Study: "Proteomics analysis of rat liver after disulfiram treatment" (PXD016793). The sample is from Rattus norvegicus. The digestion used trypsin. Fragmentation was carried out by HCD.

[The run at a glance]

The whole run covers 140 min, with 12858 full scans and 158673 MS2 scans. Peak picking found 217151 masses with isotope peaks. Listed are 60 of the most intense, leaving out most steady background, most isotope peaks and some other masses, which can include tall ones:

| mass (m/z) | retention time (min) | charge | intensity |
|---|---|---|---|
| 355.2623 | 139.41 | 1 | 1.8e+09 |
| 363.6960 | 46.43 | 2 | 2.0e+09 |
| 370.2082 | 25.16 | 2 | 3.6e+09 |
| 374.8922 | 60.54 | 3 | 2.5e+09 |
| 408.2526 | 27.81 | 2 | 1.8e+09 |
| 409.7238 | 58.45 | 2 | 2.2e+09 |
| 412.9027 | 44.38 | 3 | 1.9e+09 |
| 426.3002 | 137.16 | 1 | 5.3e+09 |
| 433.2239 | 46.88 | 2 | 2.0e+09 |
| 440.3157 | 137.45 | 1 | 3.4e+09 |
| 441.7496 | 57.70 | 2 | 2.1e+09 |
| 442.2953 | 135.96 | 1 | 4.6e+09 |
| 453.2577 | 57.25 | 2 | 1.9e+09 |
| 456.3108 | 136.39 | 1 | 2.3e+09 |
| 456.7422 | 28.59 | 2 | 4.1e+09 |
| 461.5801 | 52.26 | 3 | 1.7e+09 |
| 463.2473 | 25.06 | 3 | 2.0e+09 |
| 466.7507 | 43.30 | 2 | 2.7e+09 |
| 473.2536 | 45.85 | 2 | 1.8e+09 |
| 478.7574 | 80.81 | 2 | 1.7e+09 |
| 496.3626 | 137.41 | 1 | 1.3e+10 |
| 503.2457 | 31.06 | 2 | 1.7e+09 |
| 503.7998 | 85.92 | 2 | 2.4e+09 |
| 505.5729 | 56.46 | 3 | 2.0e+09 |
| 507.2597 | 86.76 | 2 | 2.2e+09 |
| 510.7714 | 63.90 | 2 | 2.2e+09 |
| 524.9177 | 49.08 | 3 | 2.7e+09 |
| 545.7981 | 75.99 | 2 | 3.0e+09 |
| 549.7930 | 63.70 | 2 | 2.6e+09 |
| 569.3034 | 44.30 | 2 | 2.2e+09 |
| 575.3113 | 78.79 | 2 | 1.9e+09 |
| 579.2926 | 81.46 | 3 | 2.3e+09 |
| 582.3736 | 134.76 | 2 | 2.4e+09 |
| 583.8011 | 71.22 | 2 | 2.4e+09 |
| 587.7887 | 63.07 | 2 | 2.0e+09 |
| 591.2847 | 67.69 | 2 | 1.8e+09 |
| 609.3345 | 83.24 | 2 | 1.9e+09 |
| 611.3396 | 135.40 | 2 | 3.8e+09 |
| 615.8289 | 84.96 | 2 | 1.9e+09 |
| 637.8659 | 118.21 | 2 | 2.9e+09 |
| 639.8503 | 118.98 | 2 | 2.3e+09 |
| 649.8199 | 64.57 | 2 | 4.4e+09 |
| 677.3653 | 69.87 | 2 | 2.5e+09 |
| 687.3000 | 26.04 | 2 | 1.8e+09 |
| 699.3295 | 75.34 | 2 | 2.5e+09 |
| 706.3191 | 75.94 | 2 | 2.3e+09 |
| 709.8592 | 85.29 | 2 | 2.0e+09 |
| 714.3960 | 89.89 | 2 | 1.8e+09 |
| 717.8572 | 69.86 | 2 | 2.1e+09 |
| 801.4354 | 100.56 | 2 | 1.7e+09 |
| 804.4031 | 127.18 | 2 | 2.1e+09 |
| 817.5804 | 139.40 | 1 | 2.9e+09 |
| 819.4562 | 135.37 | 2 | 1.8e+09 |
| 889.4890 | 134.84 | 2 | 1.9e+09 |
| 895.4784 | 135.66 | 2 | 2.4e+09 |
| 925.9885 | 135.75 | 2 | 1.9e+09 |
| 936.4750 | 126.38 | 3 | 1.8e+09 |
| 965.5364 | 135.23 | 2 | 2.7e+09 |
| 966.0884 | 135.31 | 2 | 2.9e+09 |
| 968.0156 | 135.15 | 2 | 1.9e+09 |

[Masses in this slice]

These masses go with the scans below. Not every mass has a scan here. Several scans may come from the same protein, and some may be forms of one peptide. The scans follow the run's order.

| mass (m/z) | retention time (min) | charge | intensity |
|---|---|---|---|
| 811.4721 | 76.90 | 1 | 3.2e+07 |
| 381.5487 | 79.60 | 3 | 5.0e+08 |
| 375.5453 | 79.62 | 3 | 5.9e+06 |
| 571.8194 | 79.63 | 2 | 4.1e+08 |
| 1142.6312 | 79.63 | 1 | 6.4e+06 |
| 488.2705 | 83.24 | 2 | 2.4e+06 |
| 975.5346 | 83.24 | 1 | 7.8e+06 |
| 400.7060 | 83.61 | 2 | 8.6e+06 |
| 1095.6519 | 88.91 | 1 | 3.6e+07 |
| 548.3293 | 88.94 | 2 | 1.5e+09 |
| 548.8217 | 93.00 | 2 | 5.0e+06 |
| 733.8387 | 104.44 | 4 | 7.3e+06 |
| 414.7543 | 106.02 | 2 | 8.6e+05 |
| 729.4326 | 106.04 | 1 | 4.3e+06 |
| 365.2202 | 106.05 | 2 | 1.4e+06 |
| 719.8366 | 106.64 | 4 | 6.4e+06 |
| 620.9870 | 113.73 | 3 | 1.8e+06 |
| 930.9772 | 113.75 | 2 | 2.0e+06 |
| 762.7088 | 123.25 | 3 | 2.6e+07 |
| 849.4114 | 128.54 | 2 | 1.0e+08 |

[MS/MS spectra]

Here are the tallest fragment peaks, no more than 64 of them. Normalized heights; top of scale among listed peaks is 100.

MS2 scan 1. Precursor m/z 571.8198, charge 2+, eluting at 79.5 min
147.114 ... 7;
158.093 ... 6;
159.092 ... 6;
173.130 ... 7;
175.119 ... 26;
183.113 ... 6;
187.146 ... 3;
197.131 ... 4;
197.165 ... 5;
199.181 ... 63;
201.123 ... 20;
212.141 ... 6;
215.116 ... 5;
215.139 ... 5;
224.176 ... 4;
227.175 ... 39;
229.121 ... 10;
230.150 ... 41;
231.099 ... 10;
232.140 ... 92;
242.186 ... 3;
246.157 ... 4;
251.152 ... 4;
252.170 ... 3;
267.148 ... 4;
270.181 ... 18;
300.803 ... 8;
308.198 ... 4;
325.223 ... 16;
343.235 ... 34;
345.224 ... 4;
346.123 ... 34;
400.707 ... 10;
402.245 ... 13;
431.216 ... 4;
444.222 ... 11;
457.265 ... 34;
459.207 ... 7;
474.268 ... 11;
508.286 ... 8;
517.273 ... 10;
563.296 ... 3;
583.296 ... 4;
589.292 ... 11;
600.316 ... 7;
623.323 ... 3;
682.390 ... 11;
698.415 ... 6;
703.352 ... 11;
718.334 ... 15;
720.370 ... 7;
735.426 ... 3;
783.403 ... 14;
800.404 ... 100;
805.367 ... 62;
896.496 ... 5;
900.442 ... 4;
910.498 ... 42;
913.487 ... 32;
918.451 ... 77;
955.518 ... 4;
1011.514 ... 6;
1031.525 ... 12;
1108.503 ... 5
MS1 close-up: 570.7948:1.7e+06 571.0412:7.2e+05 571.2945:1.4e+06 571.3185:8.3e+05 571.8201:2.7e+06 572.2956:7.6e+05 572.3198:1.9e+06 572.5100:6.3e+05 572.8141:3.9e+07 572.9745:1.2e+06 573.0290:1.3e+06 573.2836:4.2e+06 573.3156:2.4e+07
Peak annotations:
  175.119 y1+
  232.140 y2+
  402.245 y4+
  517.273 y5+
  703.352 y6+
  800.404 y7+
  400.707 y7++
  913.487 y8+
  230.150 b2+
  343.235 b3+
  158.093 y1-NH3+
  215.116 y2-NH3+
  212.141 b2-H2O+
  325.223 b3-H2O+
  159.092 Imm-W
Sequence: TKLPWDAVGR
Est. probability: 0.99
Protein: Hydroxymethylglutaryl-CoA synthase, mitochondrial (Hmgcs2, P22791)
Apparently also in the isolation window: LLLSEDEVAR, charge 2, m/z 572.81; its peaks: b2+ 227.175, y2+ 246.157, y3+ 345.224, y4+ 474.268, y5+ 589.292, y6+ 718.334, y7+ 805.367, y8+ 918.451

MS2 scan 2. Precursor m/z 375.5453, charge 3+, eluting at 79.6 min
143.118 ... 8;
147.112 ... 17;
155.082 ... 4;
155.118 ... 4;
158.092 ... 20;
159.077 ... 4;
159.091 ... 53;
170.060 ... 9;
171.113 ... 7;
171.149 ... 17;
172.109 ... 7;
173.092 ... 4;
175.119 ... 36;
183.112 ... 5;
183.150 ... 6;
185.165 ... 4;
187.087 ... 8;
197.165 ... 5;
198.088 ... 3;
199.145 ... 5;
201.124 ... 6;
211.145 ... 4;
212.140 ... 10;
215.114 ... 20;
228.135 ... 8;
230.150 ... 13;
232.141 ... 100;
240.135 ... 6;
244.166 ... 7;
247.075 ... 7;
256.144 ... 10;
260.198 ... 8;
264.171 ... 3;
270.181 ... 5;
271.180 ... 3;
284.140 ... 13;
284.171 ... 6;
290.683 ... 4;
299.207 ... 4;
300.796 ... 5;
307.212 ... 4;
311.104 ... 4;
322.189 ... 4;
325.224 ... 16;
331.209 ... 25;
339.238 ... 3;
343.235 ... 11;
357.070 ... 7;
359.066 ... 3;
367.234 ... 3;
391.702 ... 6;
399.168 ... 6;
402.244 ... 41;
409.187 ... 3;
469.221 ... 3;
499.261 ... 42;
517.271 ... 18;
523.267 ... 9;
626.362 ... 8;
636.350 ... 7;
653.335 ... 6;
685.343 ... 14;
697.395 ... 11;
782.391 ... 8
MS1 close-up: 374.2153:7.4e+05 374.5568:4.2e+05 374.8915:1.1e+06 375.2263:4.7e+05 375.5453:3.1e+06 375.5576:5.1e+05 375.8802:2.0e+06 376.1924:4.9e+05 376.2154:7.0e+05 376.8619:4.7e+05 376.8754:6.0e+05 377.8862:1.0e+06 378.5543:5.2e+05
Relative to scan 1, the neutral mass is about 18.01 Da lighter. Shared peaks include that scan's b2+, b3+, y1+, y2+ and y4+. Shifted by that mass, divided by the ion's charge: scan 1's y5+ to 499.261, y6+ to 685.343, y7+ to 782.391, y7++ to 391.702.
Peak annotations:
  175.119 y1+
  232.141 y2+
  331.209 y3+
  402.244 y4+
  499.261 y5+
  685.343 y6+
  782.391 y7+
  391.702 y7++
  230.150 b2+
  343.235 b3+
  626.362 b5+
  158.092 y1-NH3+
  215.114 y2-NH3+
  212.140 b2-H2O+
  325.224 b3-H2O+
  143.118 int AV-CO
  171.113 int AV
  183.150 int LP-CO
  211.145 int LP
  228.135 int AVG
  256.144 int PW-CO
  284.140 int PW
  339.238 int KLP
  159.091 Imm-W
Sequence: TKLPWD[Dehydrated]AVGR
Est. probability: 0.90
Protein: Hydroxymethylglutaryl-CoA synthase, mitochondrial (Hmgcs2, P22791)

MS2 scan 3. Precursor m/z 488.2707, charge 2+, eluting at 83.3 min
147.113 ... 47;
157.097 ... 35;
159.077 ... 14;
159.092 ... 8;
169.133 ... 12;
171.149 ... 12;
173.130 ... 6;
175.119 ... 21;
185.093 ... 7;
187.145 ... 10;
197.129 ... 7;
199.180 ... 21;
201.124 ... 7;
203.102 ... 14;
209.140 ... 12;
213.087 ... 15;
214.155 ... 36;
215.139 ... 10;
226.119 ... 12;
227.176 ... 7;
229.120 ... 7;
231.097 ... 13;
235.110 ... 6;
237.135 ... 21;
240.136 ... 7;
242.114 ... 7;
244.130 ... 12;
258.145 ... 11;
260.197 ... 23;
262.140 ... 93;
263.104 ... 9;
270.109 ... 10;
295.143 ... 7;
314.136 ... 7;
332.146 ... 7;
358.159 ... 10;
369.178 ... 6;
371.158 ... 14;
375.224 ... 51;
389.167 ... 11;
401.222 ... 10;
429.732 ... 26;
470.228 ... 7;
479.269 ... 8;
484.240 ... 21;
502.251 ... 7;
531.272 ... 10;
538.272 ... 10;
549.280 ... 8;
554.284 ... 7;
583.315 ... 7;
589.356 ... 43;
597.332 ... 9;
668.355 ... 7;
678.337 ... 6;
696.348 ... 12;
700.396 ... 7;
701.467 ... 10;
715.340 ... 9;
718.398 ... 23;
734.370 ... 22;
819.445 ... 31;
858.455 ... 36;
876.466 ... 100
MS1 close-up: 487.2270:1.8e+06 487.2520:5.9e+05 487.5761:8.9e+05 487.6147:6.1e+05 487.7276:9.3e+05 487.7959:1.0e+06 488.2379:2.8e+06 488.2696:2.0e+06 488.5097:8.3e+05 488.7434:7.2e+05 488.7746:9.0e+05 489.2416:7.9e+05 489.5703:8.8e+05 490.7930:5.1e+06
Peak annotations:
  147.113 y1+
  262.140 y2+
  375.224 y3+
  589.356 y5+
  718.398 y6+
  819.445 y7+
  876.466 y8+
  157.097 b2+
  258.145 b3+
  244.130 y2-H2O+
  401.222 y7-H2O++
  858.455 y8-H2O+
  429.732 y8-H2O++
  240.136 b3-H2O+
  369.178 b4-H2O+
  470.228 b5-H2O+
  479.269 p-H2O++
  159.077 int GT
  187.145 int TI-CO
  197.129 int TI-H2O
  199.180 int II-CO
  201.124 int ID-CO
  203.102 int TE-CO
  213.087 int TE-H2O
  215.139 int TI
  227.176 int II
  229.120 int ID
  231.097 int TE
  314.136 int TET-H2O
  332.146 int TET
  389.167 int GTET
Sequence: VGTETIIDK
Est. probability: 0.99
Protein: Hydroxymethylglutaryl-CoA synthase, mitochondrial (Hmgcs2, P22791) (or a close relative)

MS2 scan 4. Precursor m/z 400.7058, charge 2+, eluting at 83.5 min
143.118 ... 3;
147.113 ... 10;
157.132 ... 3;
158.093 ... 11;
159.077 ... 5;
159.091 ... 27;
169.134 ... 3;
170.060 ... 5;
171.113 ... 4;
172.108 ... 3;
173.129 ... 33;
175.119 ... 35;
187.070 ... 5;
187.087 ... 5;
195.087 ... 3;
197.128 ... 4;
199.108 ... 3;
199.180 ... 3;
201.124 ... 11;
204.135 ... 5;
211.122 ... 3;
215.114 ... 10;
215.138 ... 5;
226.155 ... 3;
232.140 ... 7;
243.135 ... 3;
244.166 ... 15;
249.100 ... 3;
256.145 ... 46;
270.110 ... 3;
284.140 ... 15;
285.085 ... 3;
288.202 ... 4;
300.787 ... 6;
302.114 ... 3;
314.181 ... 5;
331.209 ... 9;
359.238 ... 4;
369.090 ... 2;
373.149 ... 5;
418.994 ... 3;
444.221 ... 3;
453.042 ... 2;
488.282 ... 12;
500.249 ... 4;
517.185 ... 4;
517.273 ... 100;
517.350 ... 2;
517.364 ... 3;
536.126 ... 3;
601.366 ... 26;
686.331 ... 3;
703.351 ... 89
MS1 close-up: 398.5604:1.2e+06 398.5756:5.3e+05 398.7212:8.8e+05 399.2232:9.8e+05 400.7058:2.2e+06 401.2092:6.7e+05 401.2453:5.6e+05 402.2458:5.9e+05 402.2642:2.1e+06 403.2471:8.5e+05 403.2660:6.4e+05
Compared with scan 1, this peptide measures about 342.23 Da lighter. The peaks in common include scan 1's y1+, y2+, y5+ and y6+.
Peak annotations:
  175.119 y1+
  232.140 y2+
  331.209 y3+
  517.273 y5+
  703.351 y6+
  284.140 b2+
  158.093 y1-NH3+
  215.114 y2-NH3+
  314.181 y3-NH3+
  500.249 y5-NH3+
  686.331 y6-NH3+
  256.145 a2+
  143.118 int AV-CO
  159.077 int DA-CO
  171.113 int AV
  187.070 int DA
  302.114 int WD
  373.149 int WDA
  159.091 Imm-W
Sequence: PWDAVGR
Est. probability: 0.98
Protein: Hydroxymethylglutaryl-CoA synthase, mitochondrial (Hmgcs2, P22791)

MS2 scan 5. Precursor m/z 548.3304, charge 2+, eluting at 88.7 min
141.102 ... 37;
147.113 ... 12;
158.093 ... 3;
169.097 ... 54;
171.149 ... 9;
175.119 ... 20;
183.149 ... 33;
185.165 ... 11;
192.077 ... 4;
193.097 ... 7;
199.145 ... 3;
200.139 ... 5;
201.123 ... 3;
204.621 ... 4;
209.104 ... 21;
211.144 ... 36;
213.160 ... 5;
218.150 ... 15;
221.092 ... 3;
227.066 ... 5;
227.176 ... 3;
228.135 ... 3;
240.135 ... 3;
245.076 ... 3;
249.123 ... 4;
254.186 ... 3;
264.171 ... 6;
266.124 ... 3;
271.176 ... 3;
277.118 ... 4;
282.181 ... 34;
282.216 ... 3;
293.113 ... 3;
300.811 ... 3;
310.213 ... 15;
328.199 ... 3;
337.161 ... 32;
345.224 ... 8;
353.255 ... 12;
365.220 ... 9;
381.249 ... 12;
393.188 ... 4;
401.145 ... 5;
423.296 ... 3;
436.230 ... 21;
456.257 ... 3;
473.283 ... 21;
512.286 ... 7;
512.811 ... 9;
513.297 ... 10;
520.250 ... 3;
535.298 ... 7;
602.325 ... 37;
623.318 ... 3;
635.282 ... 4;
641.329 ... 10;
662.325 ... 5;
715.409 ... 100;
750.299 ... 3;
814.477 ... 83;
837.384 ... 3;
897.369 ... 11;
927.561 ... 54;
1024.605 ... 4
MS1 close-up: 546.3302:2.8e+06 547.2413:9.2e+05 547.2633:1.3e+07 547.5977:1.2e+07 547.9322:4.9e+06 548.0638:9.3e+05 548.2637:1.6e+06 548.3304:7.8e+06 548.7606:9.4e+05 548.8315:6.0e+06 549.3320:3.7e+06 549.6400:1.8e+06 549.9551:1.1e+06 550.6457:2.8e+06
Peak annotations:
  175.119 y1+
  345.224 y3+
  473.283 y4+
  602.325 y5+
  715.409 y6+
  814.477 y7+
  927.561 y8+
  1024.605 y9+
  512.811 y9++
  169.097 b2+
  282.181 b3+
  381.249 b4+
  158.093 y1-NH3+
  271.176 y2-NH3+
  328.199 y3-NH3+
  456.257 y4-NH3+
  264.171 b3-H2O+
  141.102 a2+
  254.186 a3+
  353.255 a4+
  183.149 int PL-CO
  185.165 int LV-CO
  211.144 int PL
  213.160 int LV
  310.213 int PLV
  423.296 int PLVL
Sequence: APLVLEQGLR
Est. probability: 0.99
Protein: Hydroxymethylglutaryl-CoA synthase, mitochondrial (Hmgcs2, P22791)

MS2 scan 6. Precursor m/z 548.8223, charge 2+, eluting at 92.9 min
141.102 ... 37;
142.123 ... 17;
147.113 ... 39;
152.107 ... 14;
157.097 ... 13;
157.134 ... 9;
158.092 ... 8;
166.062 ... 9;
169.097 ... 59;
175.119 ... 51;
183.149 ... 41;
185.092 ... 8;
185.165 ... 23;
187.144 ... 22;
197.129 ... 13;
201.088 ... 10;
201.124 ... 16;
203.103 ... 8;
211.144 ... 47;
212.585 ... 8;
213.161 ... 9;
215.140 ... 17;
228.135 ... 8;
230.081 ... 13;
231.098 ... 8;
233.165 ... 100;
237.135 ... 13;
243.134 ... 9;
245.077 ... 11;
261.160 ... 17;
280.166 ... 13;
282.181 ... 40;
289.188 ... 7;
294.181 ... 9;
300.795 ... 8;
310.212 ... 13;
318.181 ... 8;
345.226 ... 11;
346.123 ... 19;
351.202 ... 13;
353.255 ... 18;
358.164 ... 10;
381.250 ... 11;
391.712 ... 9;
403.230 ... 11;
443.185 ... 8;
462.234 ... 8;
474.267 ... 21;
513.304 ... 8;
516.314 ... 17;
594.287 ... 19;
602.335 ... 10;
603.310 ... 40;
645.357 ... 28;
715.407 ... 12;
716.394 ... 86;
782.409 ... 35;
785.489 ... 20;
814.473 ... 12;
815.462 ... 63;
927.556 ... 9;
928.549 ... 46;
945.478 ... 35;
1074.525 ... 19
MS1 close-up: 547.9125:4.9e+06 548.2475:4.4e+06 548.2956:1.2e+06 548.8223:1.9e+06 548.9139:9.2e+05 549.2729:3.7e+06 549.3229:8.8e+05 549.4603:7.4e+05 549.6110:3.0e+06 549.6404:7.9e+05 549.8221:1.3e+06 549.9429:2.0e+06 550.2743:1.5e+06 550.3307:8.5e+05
Relative to scan 5, the neutral mass is about 0.98 Da heavier. Recurring here: scan 5's b2+, b3+, b4+, y1+ and y3+. Moved by the same mass: scan 5's y4+ to 474.267, y5+ to 603.310, y6+ to 716.394, y7+ to 815.462, y8+ to 928.549.
Peak annotations:
  175.119 y1+
  345.226 y3+
  474.267 y4+
  603.310 y5+
  716.394 y6+
  815.462 y7+
  928.549 y8+
  513.304 y9++
  169.097 b2+
  282.181 b3+
  381.250 b4+
  158.092 y1-NH3+
  141.102 a2+
  353.255 a4+
  310.212 int PLV
Sequence: APLVLEQ[Deamidated]GLR
Est. probability: 0.98
Protein: Hydroxymethylglutaryl-CoA synthase, mitochondrial (Hmgcs2, P22791)

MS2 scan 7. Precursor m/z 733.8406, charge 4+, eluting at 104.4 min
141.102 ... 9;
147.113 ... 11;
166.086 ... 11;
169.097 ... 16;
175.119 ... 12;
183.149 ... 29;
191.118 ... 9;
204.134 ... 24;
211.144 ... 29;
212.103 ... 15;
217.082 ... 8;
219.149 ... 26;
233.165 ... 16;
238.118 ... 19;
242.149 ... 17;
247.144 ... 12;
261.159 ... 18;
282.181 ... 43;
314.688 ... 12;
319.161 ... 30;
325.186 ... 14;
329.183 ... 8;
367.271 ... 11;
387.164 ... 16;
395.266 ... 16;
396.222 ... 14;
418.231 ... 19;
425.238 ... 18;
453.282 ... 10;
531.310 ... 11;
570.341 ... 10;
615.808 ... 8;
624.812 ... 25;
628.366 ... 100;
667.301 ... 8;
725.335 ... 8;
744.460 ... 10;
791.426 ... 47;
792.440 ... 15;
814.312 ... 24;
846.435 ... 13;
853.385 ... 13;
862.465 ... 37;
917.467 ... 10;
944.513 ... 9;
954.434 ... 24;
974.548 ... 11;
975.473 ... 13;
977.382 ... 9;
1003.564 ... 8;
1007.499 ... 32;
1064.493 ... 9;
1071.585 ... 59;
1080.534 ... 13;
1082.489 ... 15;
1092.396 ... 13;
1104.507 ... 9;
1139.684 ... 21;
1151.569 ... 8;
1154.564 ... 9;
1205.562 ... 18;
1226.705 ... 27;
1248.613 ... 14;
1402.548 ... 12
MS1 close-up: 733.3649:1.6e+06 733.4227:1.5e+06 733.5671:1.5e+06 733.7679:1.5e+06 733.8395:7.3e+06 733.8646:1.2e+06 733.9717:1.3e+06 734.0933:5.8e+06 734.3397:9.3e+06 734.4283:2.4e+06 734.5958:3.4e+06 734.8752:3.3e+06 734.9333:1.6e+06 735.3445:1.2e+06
Peak annotations:
  147.113 y1+
  204.134 y2+
  319.161 y3+
  418.231 y4+
  531.310 y5+
  628.366 y6+
  314.688 y6++
  791.426 y7+
  396.222 y7++
  1007.499 y9+
  814.312 b7+
  977.382 b8+
  1092.396 b9+
  1402.548 b11+
  954.434 b16-H2O++
  325.186 int PNL
  425.238 int PLVD
  453.282 int KPNL
Sequence: GTH[Carbamidomethyl]M[Oxidation]ENAYDFYKPNLASEYPLVDGK
Est. probability: 0.45
Next best: [Carbamidomethyl]-GTHM[Oxidation]ENAYDFYKPNLASEYPLVDGK [0.20]
The site of the modification is ambiguous.
Protein: Hydroxymethylglutaryl-CoA synthase, mitochondrial (Hmgcs2, P22791), if the peptide is right

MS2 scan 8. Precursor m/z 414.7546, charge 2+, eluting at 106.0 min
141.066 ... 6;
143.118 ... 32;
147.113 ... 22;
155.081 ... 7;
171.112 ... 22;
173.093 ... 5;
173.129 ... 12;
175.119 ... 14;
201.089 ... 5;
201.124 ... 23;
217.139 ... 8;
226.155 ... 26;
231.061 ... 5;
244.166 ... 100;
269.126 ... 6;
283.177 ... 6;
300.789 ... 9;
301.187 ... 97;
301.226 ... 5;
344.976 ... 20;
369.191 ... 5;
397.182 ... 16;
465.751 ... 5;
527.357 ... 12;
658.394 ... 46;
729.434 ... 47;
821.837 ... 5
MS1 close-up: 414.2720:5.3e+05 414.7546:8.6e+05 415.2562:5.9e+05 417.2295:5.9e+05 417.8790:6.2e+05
Peak annotations:
  147.113 y1+
  244.166 y2+
  301.187 y3+
  527.357 y5+
  658.394 y6+
  729.434 y7+
  171.112 b2+
  226.155 y2-H2O+
  283.177 y3-H2O+
  143.118 a2+
  155.081 int GP
Sequence: VAMLIGPK
Est. probability: 0.99
Protein: Hydroxymethylglutaryl-CoA synthase, mitochondrial (Hmgcs2, P22791)

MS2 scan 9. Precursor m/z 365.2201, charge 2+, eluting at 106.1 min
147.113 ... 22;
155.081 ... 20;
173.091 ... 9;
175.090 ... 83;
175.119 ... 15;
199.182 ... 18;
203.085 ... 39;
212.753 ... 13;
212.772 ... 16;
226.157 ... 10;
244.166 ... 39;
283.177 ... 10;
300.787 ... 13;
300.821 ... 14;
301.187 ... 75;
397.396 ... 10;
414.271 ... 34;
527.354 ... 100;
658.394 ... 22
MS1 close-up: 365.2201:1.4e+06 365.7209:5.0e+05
Compared with scan 8, this peptide measures about 99.07 Da lighter. The two peak together, so the shorter may have broken off the longer in the ion source. Recurring here: that scan's y1+, y2+, y3+, y5+ and y6+.
Peak annotations:
  147.113 y1+
  244.166 y2+
  301.187 y3+
  414.271 y4+
  527.354 y5+
  658.394 y6+
  203.085 b2+
  283.177 y3-H2O+
  175.090 a2+
  155.081 int GP
Sequence: AMLIGPK
Est. probability: 0.99
Protein: Hydroxymethylglutaryl-CoA synthase, mitochondrial (Hmgcs2, P22791)

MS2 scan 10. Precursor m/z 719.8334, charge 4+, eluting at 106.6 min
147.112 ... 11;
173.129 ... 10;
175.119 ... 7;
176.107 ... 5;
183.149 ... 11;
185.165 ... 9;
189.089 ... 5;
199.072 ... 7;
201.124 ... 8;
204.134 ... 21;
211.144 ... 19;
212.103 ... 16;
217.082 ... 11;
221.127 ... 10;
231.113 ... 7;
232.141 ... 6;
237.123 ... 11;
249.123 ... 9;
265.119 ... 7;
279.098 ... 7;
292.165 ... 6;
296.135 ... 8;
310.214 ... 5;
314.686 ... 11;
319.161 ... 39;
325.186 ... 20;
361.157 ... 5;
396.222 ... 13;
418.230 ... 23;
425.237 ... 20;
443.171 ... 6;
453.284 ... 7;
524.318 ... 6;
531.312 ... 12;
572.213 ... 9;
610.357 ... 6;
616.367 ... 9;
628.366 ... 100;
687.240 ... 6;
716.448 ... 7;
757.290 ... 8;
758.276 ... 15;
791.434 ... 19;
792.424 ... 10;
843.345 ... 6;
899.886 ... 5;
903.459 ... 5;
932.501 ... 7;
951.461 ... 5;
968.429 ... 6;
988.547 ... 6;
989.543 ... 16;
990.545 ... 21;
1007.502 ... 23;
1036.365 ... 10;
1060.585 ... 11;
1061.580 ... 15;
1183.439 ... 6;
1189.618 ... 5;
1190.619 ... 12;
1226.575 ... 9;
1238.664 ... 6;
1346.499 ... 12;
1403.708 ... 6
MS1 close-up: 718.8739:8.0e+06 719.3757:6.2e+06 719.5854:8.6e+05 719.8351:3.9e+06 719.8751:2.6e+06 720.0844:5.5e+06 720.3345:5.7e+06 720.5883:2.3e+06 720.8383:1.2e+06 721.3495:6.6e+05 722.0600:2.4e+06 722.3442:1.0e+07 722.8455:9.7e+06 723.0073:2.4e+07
Peak annotations:
  147.112 y1+
  204.134 y2+
  319.161 y3+
  418.230 y4+
  531.312 y5+
  628.366 y6+
  314.686 y6++
  791.434 y7+
  396.222 y7++
  1007.502 y9+
  296.135 b3+
  443.171 b4+
  572.213 b5+
  687.240 b6+
  758.276 b7+
  1036.365 b9+
  1183.439 b10+
  1346.499 b11+
  843.345 b14++
  899.886 b15++
  610.357 y6-H2O+
  183.149 int PL-CO
  189.089 int SE-CO
  199.072 int SE-H2O
  211.144 int PL
  212.103 int PN
  217.082 int SE
  279.098 int YD
  292.165 int YK
  310.214 int PLV
  325.186 int PNL
  425.237 int PLVD
  453.284 int KPNL
Sequence: GTHM[Oxidation]EN[Deamidated]AYDFYKPNLASEYPLVDGK
Est. probability: 0.98
Protein: Hydroxymethylglutaryl-CoA synthase, mitochondrial (Hmgcs2, P22791)

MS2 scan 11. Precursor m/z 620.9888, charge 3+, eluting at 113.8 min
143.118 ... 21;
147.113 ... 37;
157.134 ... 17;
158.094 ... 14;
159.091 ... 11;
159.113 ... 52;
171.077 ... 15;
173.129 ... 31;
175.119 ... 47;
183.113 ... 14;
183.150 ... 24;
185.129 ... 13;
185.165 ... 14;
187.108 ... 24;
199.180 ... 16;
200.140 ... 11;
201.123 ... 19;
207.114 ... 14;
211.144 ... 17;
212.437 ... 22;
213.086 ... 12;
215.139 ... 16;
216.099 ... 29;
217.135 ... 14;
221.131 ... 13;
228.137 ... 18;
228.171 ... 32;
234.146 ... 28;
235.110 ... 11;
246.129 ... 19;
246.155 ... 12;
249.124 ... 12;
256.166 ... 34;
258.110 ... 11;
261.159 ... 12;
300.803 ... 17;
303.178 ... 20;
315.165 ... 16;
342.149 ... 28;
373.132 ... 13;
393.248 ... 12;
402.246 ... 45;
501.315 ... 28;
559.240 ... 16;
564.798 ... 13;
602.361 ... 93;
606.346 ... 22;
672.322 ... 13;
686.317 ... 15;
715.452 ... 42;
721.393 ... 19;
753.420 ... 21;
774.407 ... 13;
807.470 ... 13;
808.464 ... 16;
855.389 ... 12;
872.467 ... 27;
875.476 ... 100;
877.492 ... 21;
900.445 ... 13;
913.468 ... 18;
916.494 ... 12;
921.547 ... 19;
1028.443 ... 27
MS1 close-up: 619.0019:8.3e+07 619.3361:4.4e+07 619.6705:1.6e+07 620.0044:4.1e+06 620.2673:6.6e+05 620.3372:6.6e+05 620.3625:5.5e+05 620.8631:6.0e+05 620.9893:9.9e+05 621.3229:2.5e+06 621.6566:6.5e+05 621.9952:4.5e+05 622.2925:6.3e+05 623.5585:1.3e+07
Peak annotations:
  175.119 y1+
  303.178 y2+
  402.246 y3+
  501.315 y4+
  602.361 y5+
  715.452 y6+
  875.476 y7+
  187.108 b2+
  315.165 b3+
  559.240 b5+
  672.322 b6+
  158.094 y1-NH3+
  855.389 b8-H2O+
  159.113 a2+
Sequence: SVQEDINSLC[Carbamidomethyl]LTVVQR
Est. probability: 0.99
Protein: Hydroxymethylglutaryl-CoA synthase, mitochondrial (Hmgcs2, P22791)

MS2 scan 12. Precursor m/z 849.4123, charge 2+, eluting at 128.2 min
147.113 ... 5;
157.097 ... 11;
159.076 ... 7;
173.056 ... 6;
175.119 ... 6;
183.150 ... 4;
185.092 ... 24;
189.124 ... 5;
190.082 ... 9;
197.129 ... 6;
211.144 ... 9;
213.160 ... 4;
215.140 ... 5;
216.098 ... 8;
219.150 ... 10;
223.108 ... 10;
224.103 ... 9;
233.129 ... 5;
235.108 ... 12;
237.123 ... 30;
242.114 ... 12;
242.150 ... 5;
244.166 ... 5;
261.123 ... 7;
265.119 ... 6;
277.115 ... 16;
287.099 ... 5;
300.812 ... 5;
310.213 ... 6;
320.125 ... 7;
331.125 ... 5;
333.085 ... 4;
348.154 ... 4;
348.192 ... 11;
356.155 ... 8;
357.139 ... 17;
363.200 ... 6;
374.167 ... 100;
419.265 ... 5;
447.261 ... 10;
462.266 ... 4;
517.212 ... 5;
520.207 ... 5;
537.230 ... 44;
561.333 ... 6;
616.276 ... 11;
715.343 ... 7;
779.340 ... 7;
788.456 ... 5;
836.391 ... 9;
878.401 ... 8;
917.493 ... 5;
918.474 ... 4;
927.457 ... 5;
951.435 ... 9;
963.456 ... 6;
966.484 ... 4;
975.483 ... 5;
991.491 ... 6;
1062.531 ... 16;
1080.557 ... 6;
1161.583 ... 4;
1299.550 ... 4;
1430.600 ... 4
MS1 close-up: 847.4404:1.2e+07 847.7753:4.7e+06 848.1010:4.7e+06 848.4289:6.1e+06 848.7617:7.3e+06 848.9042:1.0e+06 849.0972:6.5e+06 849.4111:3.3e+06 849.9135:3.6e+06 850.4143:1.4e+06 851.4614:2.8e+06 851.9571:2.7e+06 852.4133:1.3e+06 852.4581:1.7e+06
Peak annotations:
  190.082 y2+
  277.115 y3+
  374.167 y4+
  537.230 y5+
  235.108 b2+
  348.192 b3+
  447.261 b4+
  878.401 b8+
  991.491 b9+
  1062.531 b10+
  173.056 y2-NH3+
  356.155 y4-H2O+
  357.139 y4-NH3+
  520.207 y5-NH3+
  419.265 a4+
  157.097 int PS-CO
  185.092 int PS
  213.160 int LV
  224.103 int PSG-H2O
  233.129 int YP-CO
  242.114 int PSG
  261.123 int YP
  333.085 int C[Carbamidomethyl]GD
  348.154 int YPS
Sequence: YALVVC[Carbamidomethyl]GDIAVYPSGN
Est. probability: 0.99
Protein: Hydroxymethylglutaryl-CoA synthase, mitochondrial (Hmgcs2, P22791)

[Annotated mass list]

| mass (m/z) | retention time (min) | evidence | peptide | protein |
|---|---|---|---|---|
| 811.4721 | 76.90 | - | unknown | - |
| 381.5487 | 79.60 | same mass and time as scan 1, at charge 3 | TKLPWDAVGR | Hmgcs2 |
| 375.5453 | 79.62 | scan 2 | TKLPWD[Dehydrated]AVGR | Hmgcs2 |
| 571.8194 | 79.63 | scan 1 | TKLPWDAVGR | Hmgcs2 |
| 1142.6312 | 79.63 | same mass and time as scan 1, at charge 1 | TKLPWDAVGR | Hmgcs2 |
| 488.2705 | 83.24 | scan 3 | VGTETIIDK | Hmgcs2 (or a close relative) |
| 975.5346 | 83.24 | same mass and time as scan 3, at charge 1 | VGTETIIDK | Hmgcs2 (or a close relative) |
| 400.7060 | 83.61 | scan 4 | PWDAVGR | Hmgcs2 |
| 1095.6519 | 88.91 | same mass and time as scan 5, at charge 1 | APLVLEQGLR | Hmgcs2 |
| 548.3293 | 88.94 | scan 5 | APLVLEQGLR | Hmgcs2 |
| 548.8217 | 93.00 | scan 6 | APLVLEQ[Deamidated]GLR | Hmgcs2 |
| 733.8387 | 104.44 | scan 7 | GTH[Carbamidomethyl]M[Oxidation]ENAYDFYKPNLASEYPLVDGK (only a guess) | Hmgcs2, if the peptide is right |
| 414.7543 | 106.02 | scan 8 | VAMLIGPK | Hmgcs2 |
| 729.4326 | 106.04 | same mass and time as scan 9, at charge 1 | AMLIGPK | Hmgcs2 |
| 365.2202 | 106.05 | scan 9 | AMLIGPK | Hmgcs2 |
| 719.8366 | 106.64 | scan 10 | GTHM[Oxidation]EN[Deamidated]AYDFYKPNLASEYPLVDGK | Hmgcs2 |
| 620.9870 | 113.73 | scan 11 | SVQEDINSLC[Carbamidomethyl]LTVVQR | Hmgcs2 |
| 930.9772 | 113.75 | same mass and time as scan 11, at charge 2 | SVQEDINSLC[Carbamidomethyl]LTVVQR | Hmgcs2 |
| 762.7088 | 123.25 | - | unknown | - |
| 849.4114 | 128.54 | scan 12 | YALVVC[Carbamidomethyl]GDIAVYPSGN | Hmgcs2 |

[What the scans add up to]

- Scans 1, 2, 3, 4, 5, 6, 8, 9, 10, 11 and 12: 9 peptides of Hydroxymethylglutaryl-CoA synthase, mitochondrial (Hmgcs2, P22791). These scans cover residues 97-112, 117-126, 129-137, 189-204 and 214-256 of its 508 residues. 1 of the peptides could also come from a close relative. Scan 7 may belong here too.